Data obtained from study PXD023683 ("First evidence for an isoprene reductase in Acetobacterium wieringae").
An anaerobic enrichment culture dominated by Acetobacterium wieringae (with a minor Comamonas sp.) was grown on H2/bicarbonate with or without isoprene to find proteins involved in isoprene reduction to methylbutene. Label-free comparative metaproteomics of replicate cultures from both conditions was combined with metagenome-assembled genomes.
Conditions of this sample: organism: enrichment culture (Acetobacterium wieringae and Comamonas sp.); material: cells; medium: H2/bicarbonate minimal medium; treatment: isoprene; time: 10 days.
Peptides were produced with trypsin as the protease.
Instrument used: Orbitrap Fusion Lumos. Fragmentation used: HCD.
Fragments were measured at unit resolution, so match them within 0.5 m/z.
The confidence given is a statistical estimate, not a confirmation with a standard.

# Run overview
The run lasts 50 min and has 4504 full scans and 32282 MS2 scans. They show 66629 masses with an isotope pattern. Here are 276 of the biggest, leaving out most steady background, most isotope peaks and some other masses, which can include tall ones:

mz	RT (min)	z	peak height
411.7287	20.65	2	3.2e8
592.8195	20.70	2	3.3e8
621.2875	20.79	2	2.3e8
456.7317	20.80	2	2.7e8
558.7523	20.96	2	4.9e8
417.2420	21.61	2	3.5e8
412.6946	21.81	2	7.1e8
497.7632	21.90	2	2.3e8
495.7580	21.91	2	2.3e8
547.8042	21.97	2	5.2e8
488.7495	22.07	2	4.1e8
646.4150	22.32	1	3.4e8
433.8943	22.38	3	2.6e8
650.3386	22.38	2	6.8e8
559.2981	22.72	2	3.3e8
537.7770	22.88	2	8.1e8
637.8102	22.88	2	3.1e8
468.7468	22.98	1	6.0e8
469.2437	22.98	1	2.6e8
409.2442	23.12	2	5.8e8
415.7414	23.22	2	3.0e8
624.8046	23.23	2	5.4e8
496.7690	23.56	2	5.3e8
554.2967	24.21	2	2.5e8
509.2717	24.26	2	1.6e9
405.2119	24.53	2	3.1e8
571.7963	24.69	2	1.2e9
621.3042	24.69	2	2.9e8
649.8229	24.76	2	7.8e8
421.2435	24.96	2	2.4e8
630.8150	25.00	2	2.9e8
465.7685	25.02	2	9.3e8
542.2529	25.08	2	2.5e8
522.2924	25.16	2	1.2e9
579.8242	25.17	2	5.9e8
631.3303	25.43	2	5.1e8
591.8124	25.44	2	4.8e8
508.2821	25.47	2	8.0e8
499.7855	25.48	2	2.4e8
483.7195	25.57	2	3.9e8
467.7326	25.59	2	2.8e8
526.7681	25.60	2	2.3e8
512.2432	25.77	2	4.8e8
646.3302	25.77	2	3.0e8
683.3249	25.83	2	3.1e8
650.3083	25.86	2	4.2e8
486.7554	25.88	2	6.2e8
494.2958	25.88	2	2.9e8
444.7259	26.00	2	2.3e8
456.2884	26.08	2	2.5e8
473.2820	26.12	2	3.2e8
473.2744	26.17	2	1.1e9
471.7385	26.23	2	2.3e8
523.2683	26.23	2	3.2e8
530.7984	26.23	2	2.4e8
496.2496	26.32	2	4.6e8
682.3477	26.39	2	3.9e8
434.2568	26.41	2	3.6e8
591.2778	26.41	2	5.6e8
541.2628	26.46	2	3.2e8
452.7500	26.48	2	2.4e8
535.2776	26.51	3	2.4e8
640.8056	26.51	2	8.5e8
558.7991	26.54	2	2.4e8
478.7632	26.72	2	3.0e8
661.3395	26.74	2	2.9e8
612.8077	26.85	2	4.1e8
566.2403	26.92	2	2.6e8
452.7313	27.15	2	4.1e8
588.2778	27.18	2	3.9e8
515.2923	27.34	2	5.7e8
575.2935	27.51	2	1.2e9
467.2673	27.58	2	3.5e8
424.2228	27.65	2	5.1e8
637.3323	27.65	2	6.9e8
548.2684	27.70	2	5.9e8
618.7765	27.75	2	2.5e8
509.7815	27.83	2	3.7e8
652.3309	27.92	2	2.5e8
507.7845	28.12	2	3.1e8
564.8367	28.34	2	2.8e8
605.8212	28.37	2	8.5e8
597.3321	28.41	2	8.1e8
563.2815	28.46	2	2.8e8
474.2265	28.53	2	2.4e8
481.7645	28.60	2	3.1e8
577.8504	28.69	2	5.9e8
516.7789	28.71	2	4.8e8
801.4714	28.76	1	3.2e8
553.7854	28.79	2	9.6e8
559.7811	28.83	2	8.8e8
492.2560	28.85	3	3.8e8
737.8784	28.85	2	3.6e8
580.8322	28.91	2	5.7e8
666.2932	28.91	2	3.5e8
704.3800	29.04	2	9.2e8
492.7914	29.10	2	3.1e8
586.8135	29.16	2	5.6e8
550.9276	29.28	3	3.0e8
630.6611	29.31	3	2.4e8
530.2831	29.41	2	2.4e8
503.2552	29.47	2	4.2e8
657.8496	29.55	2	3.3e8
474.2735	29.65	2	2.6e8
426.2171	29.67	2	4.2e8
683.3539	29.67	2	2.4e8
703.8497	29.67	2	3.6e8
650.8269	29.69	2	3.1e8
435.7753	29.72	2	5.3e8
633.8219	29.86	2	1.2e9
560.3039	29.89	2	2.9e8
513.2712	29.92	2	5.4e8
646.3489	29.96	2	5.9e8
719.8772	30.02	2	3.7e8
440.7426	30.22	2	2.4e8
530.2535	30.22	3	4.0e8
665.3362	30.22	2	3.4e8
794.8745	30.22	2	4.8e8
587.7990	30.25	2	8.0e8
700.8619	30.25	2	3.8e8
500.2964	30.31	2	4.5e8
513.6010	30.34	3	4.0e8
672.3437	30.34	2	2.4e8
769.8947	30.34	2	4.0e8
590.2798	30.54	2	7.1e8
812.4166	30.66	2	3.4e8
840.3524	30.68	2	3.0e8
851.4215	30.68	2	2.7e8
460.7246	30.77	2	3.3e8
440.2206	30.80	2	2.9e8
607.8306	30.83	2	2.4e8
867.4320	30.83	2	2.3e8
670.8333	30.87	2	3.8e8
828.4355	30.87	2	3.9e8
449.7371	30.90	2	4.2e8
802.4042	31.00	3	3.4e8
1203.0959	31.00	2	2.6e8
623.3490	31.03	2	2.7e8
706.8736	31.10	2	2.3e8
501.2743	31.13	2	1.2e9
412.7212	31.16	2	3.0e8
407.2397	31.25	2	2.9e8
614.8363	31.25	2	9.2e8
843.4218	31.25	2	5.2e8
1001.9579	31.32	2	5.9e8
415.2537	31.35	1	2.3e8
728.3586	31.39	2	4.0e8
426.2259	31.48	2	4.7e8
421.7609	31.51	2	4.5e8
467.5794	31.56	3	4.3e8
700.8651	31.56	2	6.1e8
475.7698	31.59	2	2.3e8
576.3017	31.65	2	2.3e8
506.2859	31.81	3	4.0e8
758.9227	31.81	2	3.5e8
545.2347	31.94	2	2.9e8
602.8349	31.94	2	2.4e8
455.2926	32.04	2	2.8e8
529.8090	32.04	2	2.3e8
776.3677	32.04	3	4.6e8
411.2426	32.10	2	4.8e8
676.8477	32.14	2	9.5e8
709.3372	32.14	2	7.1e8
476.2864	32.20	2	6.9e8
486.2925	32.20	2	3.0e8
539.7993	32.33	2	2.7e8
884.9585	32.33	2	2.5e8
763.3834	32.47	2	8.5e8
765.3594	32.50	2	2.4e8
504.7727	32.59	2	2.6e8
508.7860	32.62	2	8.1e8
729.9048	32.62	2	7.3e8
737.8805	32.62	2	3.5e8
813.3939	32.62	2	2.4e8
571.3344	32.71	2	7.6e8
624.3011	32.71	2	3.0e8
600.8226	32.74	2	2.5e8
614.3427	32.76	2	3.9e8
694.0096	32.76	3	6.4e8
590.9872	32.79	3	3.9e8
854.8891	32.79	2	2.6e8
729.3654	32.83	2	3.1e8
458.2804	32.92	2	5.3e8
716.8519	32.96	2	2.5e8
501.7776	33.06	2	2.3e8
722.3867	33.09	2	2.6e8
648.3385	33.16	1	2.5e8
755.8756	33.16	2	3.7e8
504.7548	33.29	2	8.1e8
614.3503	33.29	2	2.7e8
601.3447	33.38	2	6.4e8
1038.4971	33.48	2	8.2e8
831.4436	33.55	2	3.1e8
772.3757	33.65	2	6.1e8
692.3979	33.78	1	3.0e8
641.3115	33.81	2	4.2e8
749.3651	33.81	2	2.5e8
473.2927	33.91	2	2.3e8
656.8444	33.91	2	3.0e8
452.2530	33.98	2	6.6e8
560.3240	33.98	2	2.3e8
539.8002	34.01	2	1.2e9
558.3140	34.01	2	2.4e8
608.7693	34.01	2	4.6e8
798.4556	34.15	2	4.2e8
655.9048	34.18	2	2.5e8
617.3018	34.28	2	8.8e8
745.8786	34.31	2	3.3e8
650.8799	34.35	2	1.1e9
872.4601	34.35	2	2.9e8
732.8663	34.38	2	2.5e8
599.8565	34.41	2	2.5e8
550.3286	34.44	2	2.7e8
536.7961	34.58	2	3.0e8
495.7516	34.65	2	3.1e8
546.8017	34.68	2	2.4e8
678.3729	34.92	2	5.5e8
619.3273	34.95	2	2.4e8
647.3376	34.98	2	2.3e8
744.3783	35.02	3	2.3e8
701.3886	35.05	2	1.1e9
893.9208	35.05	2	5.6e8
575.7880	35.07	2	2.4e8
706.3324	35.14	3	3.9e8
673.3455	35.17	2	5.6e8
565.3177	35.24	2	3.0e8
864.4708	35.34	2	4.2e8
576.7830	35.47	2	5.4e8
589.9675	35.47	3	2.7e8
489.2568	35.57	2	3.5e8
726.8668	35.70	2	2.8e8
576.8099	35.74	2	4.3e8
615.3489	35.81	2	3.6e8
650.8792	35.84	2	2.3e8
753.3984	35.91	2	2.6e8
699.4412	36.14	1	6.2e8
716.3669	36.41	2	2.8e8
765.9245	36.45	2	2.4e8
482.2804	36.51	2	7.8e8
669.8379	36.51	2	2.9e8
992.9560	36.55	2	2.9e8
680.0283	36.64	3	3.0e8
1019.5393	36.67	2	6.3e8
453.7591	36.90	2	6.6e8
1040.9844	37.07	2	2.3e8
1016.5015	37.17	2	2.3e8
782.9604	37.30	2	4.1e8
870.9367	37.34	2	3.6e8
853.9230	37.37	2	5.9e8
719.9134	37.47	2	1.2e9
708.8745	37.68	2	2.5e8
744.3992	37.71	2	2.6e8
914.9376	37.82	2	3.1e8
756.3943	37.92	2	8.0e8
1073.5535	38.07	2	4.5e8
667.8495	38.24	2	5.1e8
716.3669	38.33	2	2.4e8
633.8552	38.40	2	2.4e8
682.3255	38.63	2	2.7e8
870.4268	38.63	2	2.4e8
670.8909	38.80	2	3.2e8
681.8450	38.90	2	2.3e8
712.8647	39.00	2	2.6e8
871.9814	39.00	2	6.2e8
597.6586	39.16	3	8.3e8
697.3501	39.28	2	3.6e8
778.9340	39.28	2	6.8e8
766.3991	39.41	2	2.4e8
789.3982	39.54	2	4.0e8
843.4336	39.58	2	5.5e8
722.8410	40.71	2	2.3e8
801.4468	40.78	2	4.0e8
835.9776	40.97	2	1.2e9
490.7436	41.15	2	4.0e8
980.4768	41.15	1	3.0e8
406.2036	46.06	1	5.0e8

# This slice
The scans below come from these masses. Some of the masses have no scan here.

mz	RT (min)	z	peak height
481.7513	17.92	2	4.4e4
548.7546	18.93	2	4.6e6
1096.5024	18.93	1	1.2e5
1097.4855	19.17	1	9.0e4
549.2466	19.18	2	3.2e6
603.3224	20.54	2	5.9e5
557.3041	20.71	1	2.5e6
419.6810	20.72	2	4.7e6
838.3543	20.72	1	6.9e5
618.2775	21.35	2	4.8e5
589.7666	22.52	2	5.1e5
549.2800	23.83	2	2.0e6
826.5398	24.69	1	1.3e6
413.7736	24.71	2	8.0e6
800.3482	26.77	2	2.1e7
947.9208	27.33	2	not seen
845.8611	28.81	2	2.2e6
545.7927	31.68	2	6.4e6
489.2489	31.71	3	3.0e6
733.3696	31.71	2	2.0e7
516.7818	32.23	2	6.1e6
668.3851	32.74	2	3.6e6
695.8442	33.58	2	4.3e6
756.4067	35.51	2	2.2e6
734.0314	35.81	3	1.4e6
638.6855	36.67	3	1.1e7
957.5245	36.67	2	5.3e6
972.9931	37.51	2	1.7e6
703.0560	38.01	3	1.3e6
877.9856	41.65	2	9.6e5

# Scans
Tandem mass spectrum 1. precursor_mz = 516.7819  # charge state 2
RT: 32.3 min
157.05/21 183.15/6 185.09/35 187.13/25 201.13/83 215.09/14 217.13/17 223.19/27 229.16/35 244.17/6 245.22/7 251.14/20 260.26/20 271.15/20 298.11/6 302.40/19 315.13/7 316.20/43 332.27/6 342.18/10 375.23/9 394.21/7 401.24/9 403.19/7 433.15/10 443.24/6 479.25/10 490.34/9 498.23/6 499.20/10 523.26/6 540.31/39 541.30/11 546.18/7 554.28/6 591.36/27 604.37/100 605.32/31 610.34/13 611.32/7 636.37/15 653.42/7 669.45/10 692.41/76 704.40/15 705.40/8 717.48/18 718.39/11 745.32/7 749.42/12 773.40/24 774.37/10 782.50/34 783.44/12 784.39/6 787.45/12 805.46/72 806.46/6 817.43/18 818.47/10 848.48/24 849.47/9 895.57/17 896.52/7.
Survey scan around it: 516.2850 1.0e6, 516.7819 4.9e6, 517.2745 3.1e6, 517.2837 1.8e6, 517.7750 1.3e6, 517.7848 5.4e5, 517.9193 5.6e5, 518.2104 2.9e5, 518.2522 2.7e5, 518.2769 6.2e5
Match: HILDMYIK (prob. 90%)
Peak identities:
223.19 a2+
251.14 b2+
260.26 y2+
479.25 b4+
554.28 y4+
610.34 b5+
669.45 y5+
773.40 b6+
774.37 b6+ iso1
782.50 y6+
783.44 y6+ iso1
895.57 y7+
896.52 y7+ iso1

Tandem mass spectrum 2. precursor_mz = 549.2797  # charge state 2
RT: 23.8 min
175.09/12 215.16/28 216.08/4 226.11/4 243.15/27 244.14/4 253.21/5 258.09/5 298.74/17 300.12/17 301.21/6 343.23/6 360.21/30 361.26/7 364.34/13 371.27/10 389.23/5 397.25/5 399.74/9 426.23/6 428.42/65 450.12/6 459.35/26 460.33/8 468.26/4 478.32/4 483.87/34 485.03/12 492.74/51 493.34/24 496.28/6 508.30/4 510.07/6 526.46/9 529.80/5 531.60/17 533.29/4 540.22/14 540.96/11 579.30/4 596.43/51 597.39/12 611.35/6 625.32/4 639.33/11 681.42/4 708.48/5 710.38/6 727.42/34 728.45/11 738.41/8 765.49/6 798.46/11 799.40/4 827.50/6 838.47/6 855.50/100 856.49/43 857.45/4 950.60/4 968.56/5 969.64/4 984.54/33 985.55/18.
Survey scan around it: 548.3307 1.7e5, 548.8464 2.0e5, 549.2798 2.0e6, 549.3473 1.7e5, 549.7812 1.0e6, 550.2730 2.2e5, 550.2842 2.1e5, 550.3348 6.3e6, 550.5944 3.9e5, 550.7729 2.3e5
Match: IEGAMHVGQR (prob. 99%)
Peak identities:
175.09 y1+
215.16 a2+
243.15 b2+
298.74 y5++
300.12 b3+
360.21 y3+
361.26 y3+ iso1
364.34 y6++
371.27 b4+
399.74 y7++
428.42 y8++
459.35 y4+
460.33 y4+ iso1
492.74 y9++
540.22 p-H2O++
579.30 y5-NH3+
596.43 y5+
597.39 y5+ iso1
611.35 a6+
639.33 b6+
727.42 y6+
728.45 y6+ iso1
738.41 b7+
798.46 y7+
799.40 y7+ iso1
838.47 y8-NH3+
855.50 y8+
856.49 y8+ iso1
984.54 y9+
985.55 y9+ iso1

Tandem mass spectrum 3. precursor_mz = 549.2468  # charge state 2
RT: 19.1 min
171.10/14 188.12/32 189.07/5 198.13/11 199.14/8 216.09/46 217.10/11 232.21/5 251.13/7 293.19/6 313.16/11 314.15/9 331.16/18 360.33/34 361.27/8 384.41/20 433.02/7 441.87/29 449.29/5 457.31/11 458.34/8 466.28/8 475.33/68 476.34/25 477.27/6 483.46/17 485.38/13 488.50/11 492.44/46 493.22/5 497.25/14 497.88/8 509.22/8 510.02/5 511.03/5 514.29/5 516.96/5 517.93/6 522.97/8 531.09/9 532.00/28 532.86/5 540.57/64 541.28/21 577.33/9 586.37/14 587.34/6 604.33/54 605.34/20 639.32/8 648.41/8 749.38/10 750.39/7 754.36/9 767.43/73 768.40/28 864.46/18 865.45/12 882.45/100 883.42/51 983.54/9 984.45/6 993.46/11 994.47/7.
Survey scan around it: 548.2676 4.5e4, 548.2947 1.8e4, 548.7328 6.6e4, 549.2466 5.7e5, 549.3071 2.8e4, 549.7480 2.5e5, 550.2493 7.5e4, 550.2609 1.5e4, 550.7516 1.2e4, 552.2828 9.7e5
Match: NTDYEN[Deamidated]GRK (prob. 95%)
Peak identities:
188.12 a2+
198.13 b2-H2O+
216.09 b2+
313.16 b3-H2O+
331.16 b3+
360.33 y3+
361.27 y3+ iso1
384.41 y6++
441.87 y7++
457.31 y4-H2O+
466.28 a4+
475.33 y4+
476.34 y4+ iso1
483.46 y8-H2O++
492.44 y8++
540.57 p-H2O++
586.37 y5-H2O+
604.33 y5+
605.34 y5+ iso1
749.38 y6-H2O+
767.43 y6+
768.40 y6+ iso1
864.46 y7-H2O+
882.45 y7+
883.42 y7+ iso1
983.54 y8+
984.45 y8+ iso1

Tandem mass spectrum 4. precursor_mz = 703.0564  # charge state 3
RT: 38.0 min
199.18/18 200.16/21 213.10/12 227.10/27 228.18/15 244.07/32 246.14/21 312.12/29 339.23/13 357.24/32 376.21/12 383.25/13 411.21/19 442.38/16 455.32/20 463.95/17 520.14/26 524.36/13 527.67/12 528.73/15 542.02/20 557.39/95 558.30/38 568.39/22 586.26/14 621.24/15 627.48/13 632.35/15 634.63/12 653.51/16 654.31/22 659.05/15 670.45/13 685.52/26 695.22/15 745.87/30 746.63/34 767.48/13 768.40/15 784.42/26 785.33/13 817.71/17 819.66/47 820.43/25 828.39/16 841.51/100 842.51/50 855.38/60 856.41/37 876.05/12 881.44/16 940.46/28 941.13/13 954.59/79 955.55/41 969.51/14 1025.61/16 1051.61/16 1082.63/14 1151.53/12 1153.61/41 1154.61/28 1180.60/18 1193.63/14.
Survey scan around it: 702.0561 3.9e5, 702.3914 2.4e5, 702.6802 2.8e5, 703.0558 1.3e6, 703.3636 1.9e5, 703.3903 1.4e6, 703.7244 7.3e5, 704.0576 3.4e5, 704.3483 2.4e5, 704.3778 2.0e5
Match: GIIFHTDAVQALGNIPVDVK (prob. 99%)
Peak identities:
246.14 y2+
542.02 b10++
557.39 y5+
558.30 y5+ iso1
568.39 b5+
670.45 y6+
784.42 b7+ or y7+
841.51 y8+
842.51 y8+ iso1
855.38 b8+
856.41 b8+ iso1
954.59 y9+
955.55 y9+ iso1
969.51 y18++
1025.61 y10+ or y19++
1082.63 b10+
1153.61 b11+ or y11+

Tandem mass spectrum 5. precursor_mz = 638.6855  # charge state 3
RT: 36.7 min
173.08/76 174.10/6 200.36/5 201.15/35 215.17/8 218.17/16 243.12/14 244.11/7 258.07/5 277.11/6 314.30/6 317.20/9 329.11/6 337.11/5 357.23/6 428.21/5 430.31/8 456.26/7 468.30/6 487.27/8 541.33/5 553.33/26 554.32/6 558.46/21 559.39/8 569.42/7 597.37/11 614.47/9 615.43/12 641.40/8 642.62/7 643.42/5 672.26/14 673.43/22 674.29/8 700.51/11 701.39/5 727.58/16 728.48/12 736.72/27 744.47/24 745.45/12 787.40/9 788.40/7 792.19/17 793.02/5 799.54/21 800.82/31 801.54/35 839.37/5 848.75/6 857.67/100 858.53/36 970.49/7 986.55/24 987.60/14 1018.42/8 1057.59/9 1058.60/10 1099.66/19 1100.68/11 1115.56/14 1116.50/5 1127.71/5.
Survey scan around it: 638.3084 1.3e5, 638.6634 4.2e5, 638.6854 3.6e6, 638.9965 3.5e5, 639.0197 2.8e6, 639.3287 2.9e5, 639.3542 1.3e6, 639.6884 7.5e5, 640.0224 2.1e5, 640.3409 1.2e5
Match: SLLEEDKLELANELVAK (prob. 99%)
Peak identities:
173.08 a2+
201.15 b2+
218.17 y2+
314.30 b3+
317.20 y3+
430.31 y4+
559.39 y5+
614.47 y11++
672.26 y12++
673.43 y6+
674.29 y6+ iso1
727.58 y13-H2O++
736.72 y13++
744.47 y7+
745.45 y7+ iso1
787.40 a7+
799.54 b14++
800.82 y14++
857.67 y15++
986.55 y9+
987.60 y9+ iso1
1057.59 b9+
1099.66 y10+
1100.68 y10+ iso1

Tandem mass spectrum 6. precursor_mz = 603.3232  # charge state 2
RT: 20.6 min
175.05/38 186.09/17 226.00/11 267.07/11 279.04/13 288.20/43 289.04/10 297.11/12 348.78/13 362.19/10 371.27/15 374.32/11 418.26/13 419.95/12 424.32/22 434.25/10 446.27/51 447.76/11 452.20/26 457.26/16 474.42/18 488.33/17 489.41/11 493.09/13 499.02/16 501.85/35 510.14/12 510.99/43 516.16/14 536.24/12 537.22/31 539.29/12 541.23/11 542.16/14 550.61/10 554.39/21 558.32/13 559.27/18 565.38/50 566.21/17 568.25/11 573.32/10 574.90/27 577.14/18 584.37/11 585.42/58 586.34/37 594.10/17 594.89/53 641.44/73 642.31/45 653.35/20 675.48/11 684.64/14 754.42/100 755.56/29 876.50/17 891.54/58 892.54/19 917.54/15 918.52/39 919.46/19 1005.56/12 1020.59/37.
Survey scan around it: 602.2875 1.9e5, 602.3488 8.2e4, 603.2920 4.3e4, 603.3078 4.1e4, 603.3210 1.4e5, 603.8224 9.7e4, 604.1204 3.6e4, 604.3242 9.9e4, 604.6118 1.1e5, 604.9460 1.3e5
Match: GKEHLSHEIR (prob. 99%)
Peak identities:
175.05 y1+
186.09 b2+
288.20 y2+
424.32 a4+
434.25 b4-H2O+
446.27 y7++
452.20 b4+
510.99 y8++
554.39 y4+
565.38 b5+
566.21 b5+ iso1
574.90 y9++
641.44 y5+
754.42 y6+
755.56 y6+ iso1
891.54 y7+
892.54 y7+ iso1
918.52 b8+
919.46 b8+ iso1
1020.59 y8+

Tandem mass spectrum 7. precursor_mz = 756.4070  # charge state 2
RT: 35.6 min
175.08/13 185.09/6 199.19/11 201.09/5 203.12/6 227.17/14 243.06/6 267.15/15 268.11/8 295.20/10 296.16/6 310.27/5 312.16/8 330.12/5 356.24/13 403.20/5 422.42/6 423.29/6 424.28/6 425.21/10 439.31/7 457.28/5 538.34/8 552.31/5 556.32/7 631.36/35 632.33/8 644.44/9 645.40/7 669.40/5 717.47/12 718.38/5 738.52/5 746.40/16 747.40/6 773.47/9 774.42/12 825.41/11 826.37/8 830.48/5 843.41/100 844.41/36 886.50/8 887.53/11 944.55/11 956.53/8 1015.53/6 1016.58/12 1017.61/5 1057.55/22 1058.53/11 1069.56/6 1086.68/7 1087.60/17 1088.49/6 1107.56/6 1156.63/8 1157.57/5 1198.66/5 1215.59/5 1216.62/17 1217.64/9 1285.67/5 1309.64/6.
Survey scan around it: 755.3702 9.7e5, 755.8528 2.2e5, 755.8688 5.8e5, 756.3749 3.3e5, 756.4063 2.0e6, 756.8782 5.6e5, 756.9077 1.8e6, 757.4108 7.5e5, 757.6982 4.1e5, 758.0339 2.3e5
Match: unidentified

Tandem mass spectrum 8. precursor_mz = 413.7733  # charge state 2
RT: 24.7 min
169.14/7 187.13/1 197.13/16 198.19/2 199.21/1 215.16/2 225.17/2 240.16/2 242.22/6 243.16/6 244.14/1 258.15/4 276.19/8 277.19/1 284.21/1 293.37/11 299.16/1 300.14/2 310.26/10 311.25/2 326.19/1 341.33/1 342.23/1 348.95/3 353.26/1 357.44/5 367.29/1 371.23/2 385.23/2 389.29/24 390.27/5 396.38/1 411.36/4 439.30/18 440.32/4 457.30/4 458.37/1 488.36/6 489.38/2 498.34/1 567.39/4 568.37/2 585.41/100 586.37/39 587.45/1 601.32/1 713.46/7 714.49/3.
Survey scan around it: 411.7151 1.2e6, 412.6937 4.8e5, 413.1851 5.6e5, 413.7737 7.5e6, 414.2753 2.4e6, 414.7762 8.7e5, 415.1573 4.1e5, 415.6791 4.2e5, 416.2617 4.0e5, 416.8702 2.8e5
Match: IKPVLEK (prob. 85%); other (prob. 15%)
Peak identities:
225.17 b2-NH3+
242.22 b2+
258.15 y2-H2O+
276.19 y2+
293.37 y5++
357.44 y6++
389.29 y3+
390.27 y3+ iso1
488.36 y4+
489.38 y4+ iso1
567.39 y5-H2O+
585.41 y5+
586.37 y5+ iso1
713.46 y6+
714.49 y6+ iso1

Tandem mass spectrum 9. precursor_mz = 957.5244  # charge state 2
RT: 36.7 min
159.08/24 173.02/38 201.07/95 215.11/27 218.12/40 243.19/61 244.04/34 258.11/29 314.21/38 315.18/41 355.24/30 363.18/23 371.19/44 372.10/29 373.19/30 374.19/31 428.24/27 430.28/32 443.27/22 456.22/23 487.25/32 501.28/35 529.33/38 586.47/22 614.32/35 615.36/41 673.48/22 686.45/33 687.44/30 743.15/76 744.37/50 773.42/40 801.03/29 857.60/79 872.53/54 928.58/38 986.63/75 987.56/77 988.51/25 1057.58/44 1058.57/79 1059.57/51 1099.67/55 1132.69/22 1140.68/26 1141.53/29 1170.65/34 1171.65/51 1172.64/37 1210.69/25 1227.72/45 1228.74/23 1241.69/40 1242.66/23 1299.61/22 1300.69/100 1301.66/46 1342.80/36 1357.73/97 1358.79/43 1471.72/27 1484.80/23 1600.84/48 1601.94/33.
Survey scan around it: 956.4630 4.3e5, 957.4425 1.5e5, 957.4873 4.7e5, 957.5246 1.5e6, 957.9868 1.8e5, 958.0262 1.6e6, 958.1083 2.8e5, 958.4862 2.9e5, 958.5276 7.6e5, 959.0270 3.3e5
The same neutral mass as scan 5, at another charge and at about the same time. Recurring here: scan 5's b9+, y2+, y4+, y6+, y9+, y10+, y11++ and y14++.
Match: SLLEEDKLELANELVAK (prob. 99%)
Peak identities:
173.02 a2+
201.07 b2+
218.12 y2+
314.21 b3+
430.28 y4+
443.27 b4+
529.33 b9++
614.32 y11++
673.48 y6+
801.03 y14++
857.60 y8+
928.58 b8+
986.63 y9+
1057.58 b9+
1099.67 y10+
1170.65 b10+
1210.69 y11-NH3+
1227.72 y11+
1228.74 y11+ iso1
1241.69 b11+
1242.66 b11+ iso1
1342.80 y12+
1471.72 y13+
1484.80 b13+
1600.84 y14+
1601.94 y14+ iso1

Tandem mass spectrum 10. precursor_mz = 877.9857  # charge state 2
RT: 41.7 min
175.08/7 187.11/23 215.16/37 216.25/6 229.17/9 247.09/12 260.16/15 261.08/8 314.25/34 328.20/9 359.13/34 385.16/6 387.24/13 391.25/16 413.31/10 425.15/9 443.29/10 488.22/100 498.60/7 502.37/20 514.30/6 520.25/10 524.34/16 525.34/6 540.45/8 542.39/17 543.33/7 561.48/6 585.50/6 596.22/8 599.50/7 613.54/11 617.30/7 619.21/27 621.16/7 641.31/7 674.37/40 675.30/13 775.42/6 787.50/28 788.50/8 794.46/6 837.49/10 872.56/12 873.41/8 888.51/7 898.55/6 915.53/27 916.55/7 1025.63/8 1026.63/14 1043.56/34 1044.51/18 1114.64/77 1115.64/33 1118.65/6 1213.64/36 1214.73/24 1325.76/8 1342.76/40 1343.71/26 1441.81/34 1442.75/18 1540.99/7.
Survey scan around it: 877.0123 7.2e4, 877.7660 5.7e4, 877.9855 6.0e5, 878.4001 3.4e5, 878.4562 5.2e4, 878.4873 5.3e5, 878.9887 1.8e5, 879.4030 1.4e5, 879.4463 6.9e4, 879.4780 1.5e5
Match: TLVVEVAQQLGDDIVR (prob. 99%)
Peak identities:
175.08 y1+
187.11 a2+
215.16 b2+
314.25 b3+
387.24 y3+
413.31 b4+
502.37 y4+
514.30 a5+
524.34 b5-H2O+
542.39 b5+
543.33 b5+ iso1
599.50 y5-H2O+
613.54 a6+
617.30 y5+
641.31 b6+
674.37 y6+
675.30 y6+ iso1
787.50 y7+
788.50 y7+ iso1
898.55 y8-NH3+
915.53 y8+
916.55 y8+ iso1
1025.63 y9-H2O+
1026.63 y9-NH3+
1043.56 y9+
1044.51 y9+ iso1
1114.64 y10+
1115.64 y10+ iso1
1213.64 y11+
1214.73 y11+ iso1
1325.76 y12-NH3+
1342.76 y12+
1343.71 y12+ iso1
1441.81 y13+
1442.75 y13+ iso1
1540.99 y14+

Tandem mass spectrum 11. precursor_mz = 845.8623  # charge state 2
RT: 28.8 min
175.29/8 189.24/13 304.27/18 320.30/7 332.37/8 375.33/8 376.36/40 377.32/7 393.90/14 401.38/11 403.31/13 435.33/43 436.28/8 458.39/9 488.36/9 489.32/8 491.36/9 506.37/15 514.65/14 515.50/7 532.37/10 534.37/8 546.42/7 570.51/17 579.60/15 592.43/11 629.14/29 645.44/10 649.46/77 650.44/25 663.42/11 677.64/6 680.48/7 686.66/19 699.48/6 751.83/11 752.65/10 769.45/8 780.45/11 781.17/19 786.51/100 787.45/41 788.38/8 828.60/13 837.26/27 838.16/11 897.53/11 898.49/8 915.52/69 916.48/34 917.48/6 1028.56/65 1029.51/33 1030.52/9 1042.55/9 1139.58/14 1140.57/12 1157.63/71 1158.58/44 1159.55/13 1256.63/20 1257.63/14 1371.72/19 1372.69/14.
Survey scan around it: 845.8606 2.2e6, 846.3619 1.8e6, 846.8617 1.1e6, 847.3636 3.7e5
Match: MGMDVELEHGTDNSR (prob. 99%)
Peak identities:
175.29 y1+
189.24 b2+
320.30 b3+
376.36 y3+
377.32 y3+ iso1
393.90 y7++
435.33 b4+
436.28 b4+ iso1
458.39 y8++
491.36 y4+
506.37 a5+
534.37 b5+
570.51 y10-H2O++
579.60 y10++
592.43 y5+
629.14 y11++
645.44 b6-H2O+
649.46 y6+
650.44 y6+ iso1
663.42 b6+
677.64 y12-H2O++
686.66 y12++
769.45 y7-NH3+
780.45 y14++
786.51 y7+
787.45 y7+ iso1
837.26 p-H2O++
897.53 y8-H2O+
915.52 y8+
916.48 y8+ iso1
1028.56 y9+
1029.51 y9+ iso1
1042.55 b9+
1139.58 y10-H2O+
1157.63 y10+
1158.58 y10+ iso1
1256.63 y11+
1257.63 y11+ iso1
1371.72 y12+
1372.69 y12+ iso1

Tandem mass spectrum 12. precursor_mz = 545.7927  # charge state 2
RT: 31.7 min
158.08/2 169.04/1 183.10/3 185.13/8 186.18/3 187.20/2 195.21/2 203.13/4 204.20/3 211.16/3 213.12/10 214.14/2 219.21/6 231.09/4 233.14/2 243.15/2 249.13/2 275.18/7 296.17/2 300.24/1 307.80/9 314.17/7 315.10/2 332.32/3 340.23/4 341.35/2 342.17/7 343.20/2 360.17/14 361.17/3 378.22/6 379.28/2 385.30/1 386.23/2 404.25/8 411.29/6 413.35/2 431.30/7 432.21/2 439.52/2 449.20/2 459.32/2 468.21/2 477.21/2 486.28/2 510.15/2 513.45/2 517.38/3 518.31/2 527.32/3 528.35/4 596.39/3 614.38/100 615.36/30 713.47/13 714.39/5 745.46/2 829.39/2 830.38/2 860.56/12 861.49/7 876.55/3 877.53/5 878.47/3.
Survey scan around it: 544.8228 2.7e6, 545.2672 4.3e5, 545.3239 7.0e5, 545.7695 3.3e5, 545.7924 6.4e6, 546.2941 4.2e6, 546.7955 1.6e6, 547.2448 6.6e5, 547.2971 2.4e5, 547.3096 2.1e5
Match: ETFVPIEAGK (prob. 99%)
Peak identities:
203.13 a2+
204.20 y2+
213.12 b2-H2O+
231.09 b2+
275.18 y3+
307.80 y6++
360.17 b3-H2O+
378.22 b3+
379.28 b3+ iso1
386.23 y4-H2O+
404.25 y4+
459.32 b4-H2O+
517.38 y5+
518.31 y5+ iso1
596.39 y6-H2O+
614.38 y6+
615.36 y6+ iso1
713.47 y7+
714.39 y7+ iso1
860.56 y8+
861.49 y8+ iso1

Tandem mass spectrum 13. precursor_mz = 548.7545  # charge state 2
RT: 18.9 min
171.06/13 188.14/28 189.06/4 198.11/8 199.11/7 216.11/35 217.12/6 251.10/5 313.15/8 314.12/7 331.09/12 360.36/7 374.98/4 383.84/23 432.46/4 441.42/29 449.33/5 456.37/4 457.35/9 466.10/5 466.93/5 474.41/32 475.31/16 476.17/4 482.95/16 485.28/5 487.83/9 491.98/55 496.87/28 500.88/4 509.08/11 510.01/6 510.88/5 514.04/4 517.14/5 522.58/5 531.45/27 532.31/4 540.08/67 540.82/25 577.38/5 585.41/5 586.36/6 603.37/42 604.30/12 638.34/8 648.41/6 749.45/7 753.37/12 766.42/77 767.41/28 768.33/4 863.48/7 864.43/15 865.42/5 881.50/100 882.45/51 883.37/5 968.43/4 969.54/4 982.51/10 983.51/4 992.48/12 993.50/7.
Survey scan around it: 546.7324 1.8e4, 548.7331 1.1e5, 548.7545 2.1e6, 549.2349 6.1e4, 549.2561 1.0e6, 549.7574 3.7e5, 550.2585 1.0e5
Relative to scan 3, this peptide measures about 0.98 Da lighter. Recurring here: scan 3's b2+, b3+, y3+, y7++ and y8++.
Match: NTDYENGRK (prob. 99%)
Peak identities:
188.14 a2+
198.11 b2-H2O+
216.11 b2+
313.15 b3-H2O+
331.09 b3+
360.36 y3+
383.84 y6++
441.42 y7++
457.35 y4-NH3+
474.41 y4+
482.95 y8-H2O++
491.98 y8++
540.08 p-H2O++
585.41 y5-H2O+
586.36 y5-NH3+
603.37 y5+
604.30 y5+ iso1
749.45 y6-NH3+
766.42 y6+
767.41 y6+ iso1
863.48 y7-H2O+
864.43 y7-NH3+
865.42 y7-NH3+ iso1
881.50 y7+
882.45 y7+ iso1
982.51 y8+
983.51 y8+ iso1

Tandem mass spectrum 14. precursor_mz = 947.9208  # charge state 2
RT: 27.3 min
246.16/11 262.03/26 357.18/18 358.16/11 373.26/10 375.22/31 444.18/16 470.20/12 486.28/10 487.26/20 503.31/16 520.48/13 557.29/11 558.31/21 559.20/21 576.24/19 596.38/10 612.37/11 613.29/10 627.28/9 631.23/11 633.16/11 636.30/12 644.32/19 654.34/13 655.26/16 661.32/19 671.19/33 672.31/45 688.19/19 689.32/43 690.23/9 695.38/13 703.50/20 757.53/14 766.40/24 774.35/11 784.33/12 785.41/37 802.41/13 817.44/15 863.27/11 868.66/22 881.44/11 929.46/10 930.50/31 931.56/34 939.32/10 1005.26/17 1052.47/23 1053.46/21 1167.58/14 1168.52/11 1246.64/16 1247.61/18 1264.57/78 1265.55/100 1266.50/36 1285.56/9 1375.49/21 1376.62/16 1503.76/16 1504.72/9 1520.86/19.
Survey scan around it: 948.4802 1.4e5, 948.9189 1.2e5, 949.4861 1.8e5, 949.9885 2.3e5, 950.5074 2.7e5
Match: M[Oxidation]NLQQPN[Deamidated]GNDATGTFNR (prob. 80%); M[Oxidation]NLQQPNGN[Deamidated]DATGTFNR (prob. 15%)
Positional isomers that this scan does not fully resolve.
Peak identities for the leading candidate:
262.03 b2+
357.18 b3-H2O+
375.22 b3+
486.28 b4-NH3+
503.31 b4+
631.23 b5+
695.38 y6+
766.40 y7+
817.44 y15++
881.44 y8+
1052.47 y10+
1167.58 y11+
1168.52 y11+ iso1
1264.57 y12+

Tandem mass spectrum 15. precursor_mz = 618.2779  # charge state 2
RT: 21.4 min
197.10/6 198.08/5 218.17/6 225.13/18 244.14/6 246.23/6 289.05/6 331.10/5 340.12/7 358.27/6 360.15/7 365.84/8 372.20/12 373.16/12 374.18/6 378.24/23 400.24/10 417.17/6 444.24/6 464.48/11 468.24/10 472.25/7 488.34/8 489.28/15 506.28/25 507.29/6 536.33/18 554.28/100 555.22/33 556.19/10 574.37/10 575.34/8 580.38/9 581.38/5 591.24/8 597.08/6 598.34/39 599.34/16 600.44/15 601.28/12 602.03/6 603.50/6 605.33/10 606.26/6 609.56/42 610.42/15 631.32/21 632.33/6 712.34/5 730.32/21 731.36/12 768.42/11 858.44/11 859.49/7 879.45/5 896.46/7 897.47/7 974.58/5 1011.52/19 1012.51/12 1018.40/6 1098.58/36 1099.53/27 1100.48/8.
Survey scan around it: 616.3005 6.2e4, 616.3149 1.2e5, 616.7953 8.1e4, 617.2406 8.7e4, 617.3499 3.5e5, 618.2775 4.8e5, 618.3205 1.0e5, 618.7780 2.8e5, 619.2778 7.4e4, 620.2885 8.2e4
Match: HSDQYVQC[Carbamidomethyl]AK (prob. 99%)
Peak identities:
197.10 a2+
218.17 y2+
225.13 b2+
340.12 b3+
360.15 y3-H2O+
378.24 y3+
468.24 b4+
488.34 y4-H2O+
489.28 y4-NH3+
506.28 y4+
507.29 y4+ iso1
605.33 y5+
609.56 p-H2O++
631.32 b5+
632.33 b5+ iso1
712.34 b6-H2O+
730.32 b6+
731.36 b6+ iso1
768.42 y6+
858.44 b7+
859.49 b7+ iso1
879.45 y7-NH3+
896.46 y7+
1011.52 y8+
1012.51 y8+ iso1
1018.40 b8+
1098.58 y9+
1099.53 y9+ iso1

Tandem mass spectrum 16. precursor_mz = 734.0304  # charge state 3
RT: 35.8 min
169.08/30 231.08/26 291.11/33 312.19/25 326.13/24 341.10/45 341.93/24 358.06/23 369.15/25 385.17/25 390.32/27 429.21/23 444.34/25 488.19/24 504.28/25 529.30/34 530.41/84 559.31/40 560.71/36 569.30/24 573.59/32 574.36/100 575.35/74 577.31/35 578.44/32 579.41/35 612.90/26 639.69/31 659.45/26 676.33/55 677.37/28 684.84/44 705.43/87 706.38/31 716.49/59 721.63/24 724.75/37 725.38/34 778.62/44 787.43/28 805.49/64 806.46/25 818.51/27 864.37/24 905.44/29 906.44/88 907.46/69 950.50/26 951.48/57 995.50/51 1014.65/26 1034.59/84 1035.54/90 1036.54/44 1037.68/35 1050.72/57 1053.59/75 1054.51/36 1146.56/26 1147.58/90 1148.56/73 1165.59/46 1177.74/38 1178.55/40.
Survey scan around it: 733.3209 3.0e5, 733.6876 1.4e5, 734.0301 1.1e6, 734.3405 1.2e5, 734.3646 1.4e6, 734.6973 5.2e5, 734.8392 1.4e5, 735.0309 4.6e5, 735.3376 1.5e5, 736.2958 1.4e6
Match: KEGYVQISEIFTETANNEK (prob. 99%)
Peak identities:
390.32 y3+
504.28 y4+
559.31 b5-H2O+
574.36 b10++
575.35 y5+
577.31 b5+
659.45 y6-NH3+
676.33 y6+
677.37 y6+ iso1
705.43 b6+
706.38 b6+ iso1
787.43 y7-H2O+
805.49 y7+
806.46 y7+ iso1
818.51 b7+
905.44 b8+
906.44 y8+
1034.59 b9+
1053.59 y9+
1054.51 y9+ iso1
1147.58 b10+
1148.56 b10+ iso1

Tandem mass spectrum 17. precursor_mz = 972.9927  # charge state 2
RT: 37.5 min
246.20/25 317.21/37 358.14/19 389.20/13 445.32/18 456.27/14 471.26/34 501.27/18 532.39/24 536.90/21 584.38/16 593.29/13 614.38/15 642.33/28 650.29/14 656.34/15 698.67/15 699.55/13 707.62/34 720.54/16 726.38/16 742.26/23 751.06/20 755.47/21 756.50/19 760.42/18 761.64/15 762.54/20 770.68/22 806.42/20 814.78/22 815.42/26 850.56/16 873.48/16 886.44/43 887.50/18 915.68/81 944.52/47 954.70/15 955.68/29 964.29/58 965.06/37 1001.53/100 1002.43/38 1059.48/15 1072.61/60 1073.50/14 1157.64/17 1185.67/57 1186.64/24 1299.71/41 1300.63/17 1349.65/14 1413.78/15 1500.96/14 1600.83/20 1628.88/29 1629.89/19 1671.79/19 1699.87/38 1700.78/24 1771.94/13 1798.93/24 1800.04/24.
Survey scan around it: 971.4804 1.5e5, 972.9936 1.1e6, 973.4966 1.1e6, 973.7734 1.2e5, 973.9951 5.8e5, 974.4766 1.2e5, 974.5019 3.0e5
Match: DRLAGEIMDALNNSGAAVK (prob. 99%)
Peak identities:
246.20 y2+
317.21 y3+
445.32 y5+
456.27 b4+
501.27 b9++
532.39 y6+
536.90 b10++
614.38 a6+
642.33 b6+
707.62 b13++
751.06 b14++
755.47 b7+
760.42 y8+
850.56 b17++
873.48 y9+
886.44 b8+
887.50 b8+ iso1
915.68 y18++
944.52 y10+
964.29 p-H2O++
1001.53 b9+
1002.43 b9+ iso1
1059.48 y11+
1072.61 b10+
1073.50 b10+ iso1
1157.64 a11+
1185.67 b11+
1186.64 b11+ iso1
1299.71 b12+
1300.63 b12+ iso1
1413.78 b13+
1600.83 a16+
1628.88 b16+
1629.89 b16+ iso1
1699.87 b17+
1700.78 b17+ iso1
1798.93 b18+
1800.04 b18+ iso1

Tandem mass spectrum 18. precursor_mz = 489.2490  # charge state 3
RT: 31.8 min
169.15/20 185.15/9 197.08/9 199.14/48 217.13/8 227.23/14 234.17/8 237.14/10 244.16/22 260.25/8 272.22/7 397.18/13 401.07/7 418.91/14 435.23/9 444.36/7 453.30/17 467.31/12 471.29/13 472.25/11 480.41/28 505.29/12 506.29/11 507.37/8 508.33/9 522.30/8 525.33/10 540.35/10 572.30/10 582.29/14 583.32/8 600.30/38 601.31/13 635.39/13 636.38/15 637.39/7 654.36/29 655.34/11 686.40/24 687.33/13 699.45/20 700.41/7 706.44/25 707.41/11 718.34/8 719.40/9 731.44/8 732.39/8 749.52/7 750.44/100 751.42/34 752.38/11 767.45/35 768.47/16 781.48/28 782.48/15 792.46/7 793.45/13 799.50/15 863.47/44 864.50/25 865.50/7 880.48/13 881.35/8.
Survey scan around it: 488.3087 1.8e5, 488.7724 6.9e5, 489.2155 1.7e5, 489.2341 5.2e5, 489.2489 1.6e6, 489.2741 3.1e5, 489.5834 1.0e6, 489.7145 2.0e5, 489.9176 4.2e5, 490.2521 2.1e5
Match: HVDTFVLEQYSK (prob. 99%)
Peak identities:
199.14 y3++
217.13 y2-NH3+
227.23 b4++
234.17 y2+
237.14 b2+
397.18 y3+
435.23 b4-H2O+
453.30 b4+
471.29 b8++
508.33 y4-NH3+
525.33 y4+
572.30 a5+
582.29 b5-H2O+
600.30 b5+
601.31 b5+ iso1
636.38 y5-H2O+
654.36 y5+
655.34 y5+ iso1
699.45 b6+
700.41 b6+ iso1
749.52 y6-H2O+
750.44 y6-NH3+
751.42 y6-NH3+ iso1
767.45 y6+
768.47 y6+ iso1

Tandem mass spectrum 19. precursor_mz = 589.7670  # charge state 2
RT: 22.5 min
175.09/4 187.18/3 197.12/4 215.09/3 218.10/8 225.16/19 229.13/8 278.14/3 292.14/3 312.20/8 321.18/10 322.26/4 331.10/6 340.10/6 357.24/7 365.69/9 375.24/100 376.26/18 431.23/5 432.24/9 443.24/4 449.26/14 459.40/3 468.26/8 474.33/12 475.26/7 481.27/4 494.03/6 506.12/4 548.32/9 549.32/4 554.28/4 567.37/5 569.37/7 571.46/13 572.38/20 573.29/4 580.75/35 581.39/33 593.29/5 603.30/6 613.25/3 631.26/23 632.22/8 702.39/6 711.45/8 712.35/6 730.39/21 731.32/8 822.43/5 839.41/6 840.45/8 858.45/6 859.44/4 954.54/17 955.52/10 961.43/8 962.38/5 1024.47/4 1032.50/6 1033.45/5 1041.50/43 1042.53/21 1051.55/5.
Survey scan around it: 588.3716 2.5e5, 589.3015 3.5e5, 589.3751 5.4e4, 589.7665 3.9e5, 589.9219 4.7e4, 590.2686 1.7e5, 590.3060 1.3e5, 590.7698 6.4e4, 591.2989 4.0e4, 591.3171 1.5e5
Relative to scan 15, this peptide measures about 57.02 Da lighter. Shared peaks include that scan's b2+, b3+, b4+, b5+, b6+, b7+ and y2+. Shifted by that mass: scan 15's b8+ to 961.43, y3+ to 321.18, y4+ to 449.26, y5+ to 548.32, y6+ to 711.45.
Match: HSDQYVQCAK (prob. 99%)
Peak identities:
197.12 a2+
218.10 y2+
225.16 b2+
312.20 a3+
321.18 y3+
340.10 b3+
365.69 b6++
431.23 y4-H2O+
432.24 y4-NH3+
449.26 y4+
468.26 b4+
548.32 y5+
549.32 y5+ iso1
580.75 p-H2O++
603.30 a5+
613.25 b5-H2O+
631.26 b5+
632.22 b5+ iso1
702.39 a6+
711.45 y6+
730.39 b6+
731.32 b6+ iso1
822.43 y7-NH3+
839.41 y7+
840.45 b7-H2O+
858.45 b7+
954.54 y8+
955.52 y8+ iso1
961.43 b8+
962.38 b8+ iso1
1024.47 y9-NH3+
1032.50 b9+
1033.45 b9+ iso1
1041.50 y9+
1042.53 y9+ iso1

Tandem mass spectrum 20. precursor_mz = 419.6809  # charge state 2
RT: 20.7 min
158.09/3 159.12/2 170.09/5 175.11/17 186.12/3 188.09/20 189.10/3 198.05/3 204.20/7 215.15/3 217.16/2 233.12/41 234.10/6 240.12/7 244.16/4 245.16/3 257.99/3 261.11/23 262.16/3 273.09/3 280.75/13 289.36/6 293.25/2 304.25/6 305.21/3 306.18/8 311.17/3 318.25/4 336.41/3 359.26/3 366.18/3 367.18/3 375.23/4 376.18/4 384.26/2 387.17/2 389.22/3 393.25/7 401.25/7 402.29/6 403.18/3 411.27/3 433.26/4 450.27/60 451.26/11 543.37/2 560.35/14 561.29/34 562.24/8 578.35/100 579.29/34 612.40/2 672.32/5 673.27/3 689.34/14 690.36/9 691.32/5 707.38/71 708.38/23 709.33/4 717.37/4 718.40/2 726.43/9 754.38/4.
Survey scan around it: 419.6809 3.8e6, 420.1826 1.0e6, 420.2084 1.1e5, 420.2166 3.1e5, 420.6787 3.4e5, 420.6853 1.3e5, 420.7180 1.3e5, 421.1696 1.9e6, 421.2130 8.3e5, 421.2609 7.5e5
Match: MEQGSMR (prob. 99%)
Peak identities:
175.11 y1+
233.12 a2+
261.11 b2+
280.75 y5-H2O++
306.18 y2+
375.23 y3-H2O+
376.18 y3-NH3+
389.22 b3+
393.25 y3+
433.26 y4-NH3+
450.27 y4+
451.26 y4+ iso1
560.35 y5-H2O+
561.29 y5-NH3+
562.24 y5-NH3+ iso1
578.35 y5+
579.29 y5+ iso1
689.34 y6-H2O+
707.38 y6+
708.38 y6+ iso1

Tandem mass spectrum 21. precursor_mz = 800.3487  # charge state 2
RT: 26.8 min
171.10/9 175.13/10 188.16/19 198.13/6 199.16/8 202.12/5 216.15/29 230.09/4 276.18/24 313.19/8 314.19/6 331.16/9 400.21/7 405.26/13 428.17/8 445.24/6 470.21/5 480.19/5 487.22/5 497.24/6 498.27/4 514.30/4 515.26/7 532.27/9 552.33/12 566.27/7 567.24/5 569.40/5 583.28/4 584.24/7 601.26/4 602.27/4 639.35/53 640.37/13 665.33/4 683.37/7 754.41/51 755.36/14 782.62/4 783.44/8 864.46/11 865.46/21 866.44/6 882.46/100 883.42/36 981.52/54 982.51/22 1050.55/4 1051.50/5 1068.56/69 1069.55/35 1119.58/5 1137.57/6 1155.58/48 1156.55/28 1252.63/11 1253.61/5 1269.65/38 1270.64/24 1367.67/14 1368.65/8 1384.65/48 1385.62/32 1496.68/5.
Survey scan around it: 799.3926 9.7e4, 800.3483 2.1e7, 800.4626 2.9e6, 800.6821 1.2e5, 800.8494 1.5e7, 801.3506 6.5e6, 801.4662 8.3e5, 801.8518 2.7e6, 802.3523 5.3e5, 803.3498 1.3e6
Match: NTDNSSVQDSFETR (prob. 99%)
Peak identities:
175.13 y1+
188.16 a2+
198.13 b2-H2O+
199.16 b2-NH3+
216.15 b2+
276.18 y2+
313.19 b3-H2O+
331.16 b3+
405.26 y3+
428.17 b4-NH3+
445.24 b4+
514.30 b5-H2O+
515.26 b5-NH3+
532.27 b5+
552.33 y4+
569.40 y10-H2O++
601.26 b6-H2O+
602.27 b6-NH3+
639.35 y5+
640.37 y5+ iso1
754.41 y6+
755.36 y6+ iso1
864.46 y7-H2O+
865.46 y7-NH3+
866.44 y7-NH3+ iso1
882.46 y7+
883.42 y7+ iso1
981.52 y8+
982.51 y8+ iso1
1050.55 y9-H2O+
1051.50 y9-NH3+
1068.56 y9+
1069.55 y9+ iso1
1137.57 y10-H2O+
1155.58 y10+
1156.55 y10+ iso1
1252.63 y11-NH3+
1253.61 y11-NH3+ iso1
1269.65 y11+
1270.64 y11+ iso1
1367.67 y12-NH3+
1368.65 y12-NH3+ iso1
1384.65 y12+
1385.62 y12+ iso1

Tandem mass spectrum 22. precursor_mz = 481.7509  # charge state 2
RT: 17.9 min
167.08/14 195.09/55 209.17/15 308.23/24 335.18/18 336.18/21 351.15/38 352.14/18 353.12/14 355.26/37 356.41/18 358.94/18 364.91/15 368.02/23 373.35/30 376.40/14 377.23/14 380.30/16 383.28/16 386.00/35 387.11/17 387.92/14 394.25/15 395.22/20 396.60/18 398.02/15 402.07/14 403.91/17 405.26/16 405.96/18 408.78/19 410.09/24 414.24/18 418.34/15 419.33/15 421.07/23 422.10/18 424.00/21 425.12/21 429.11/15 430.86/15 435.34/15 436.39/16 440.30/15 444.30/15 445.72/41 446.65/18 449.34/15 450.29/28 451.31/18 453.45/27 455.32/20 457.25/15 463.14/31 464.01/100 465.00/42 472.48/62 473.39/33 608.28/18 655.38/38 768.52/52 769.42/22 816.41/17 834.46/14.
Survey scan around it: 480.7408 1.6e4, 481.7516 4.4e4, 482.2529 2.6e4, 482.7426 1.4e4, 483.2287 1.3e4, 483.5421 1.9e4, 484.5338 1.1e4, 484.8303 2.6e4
Match: GHLYHHAK (prob. 98%)
Peak identities:
167.08 a2+
195.09 b2+
308.23 b3+
355.26 y3+
373.35 b6++
453.45 y7++
472.48 p-H2O++
608.28 b5+
655.38 y5+
768.52 y6+
769.42 y6+ iso1
816.41 b7+

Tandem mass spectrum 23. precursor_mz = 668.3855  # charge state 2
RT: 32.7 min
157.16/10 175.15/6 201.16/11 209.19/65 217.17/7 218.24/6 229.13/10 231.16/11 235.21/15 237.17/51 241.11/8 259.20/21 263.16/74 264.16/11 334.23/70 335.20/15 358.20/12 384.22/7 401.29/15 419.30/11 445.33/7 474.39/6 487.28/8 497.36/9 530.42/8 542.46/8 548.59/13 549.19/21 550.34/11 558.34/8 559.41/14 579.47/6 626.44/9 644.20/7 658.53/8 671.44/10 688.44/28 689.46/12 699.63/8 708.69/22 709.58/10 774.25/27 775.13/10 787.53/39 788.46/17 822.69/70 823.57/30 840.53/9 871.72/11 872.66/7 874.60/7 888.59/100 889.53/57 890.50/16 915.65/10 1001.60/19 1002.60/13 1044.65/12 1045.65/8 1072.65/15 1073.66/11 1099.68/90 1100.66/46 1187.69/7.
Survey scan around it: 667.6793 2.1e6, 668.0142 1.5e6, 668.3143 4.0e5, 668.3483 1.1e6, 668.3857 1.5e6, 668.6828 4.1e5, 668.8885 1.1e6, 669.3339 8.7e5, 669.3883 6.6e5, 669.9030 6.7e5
Match: HVPQSAIETLIK (prob. 90%)
Peak identities:
209.19 a2+
237.17 b2+
334.23 b3+
445.33 b4-NH3+
474.39 y4+
549.19 b5+
787.53 y7+
788.46 y7+ iso1
874.60 y8+
1002.60 y9+
1099.68 y10+
1100.66 y10+ iso1

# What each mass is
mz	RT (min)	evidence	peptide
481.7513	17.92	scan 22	GHLYHHAK
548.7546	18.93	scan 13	NTDYENGRK
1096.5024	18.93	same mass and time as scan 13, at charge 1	NTDYENGRK
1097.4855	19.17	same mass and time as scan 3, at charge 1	NTDYEN[Deamidated]GRK
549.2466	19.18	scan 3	NTDYEN[Deamidated]GRK
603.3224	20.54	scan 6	GKEHLSHEIR
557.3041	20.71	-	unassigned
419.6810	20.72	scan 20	MEQGSMR
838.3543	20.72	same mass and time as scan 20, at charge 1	MEQGSMR
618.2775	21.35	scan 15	HSDQYVQC[Carbamidomethyl]AK
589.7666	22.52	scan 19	HSDQYVQCAK
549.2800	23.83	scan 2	IEGAMHVGQR
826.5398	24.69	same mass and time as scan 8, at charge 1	IKPVLEK
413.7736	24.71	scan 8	IKPVLEK
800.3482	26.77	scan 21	NTDNSSVQDSFETR
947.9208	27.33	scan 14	M[Oxidation]NLQQPN[Deamidated]GNDATGTFNR (site uncertain)
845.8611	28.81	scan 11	MGMDVELEHGTDNSR
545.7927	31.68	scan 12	ETFVPIEAGK
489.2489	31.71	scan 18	HVDTFVLEQYSK
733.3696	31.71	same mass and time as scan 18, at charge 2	HVDTFVLEQYSK
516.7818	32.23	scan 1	HILDMYIK
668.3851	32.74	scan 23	HVPQSAIETLIK
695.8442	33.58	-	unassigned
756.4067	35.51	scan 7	unassigned
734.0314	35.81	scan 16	KEGYVQISEIFTETANNEK
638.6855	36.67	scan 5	SLLEEDKLELANELVAK
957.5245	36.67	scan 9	SLLEEDKLELANELVAK
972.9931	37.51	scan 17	DRLAGEIMDALNNSGAAVK
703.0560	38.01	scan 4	GIIFHTDAVQALGNIPVDVK
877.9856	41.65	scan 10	TLVVEVAQQLGDDIVR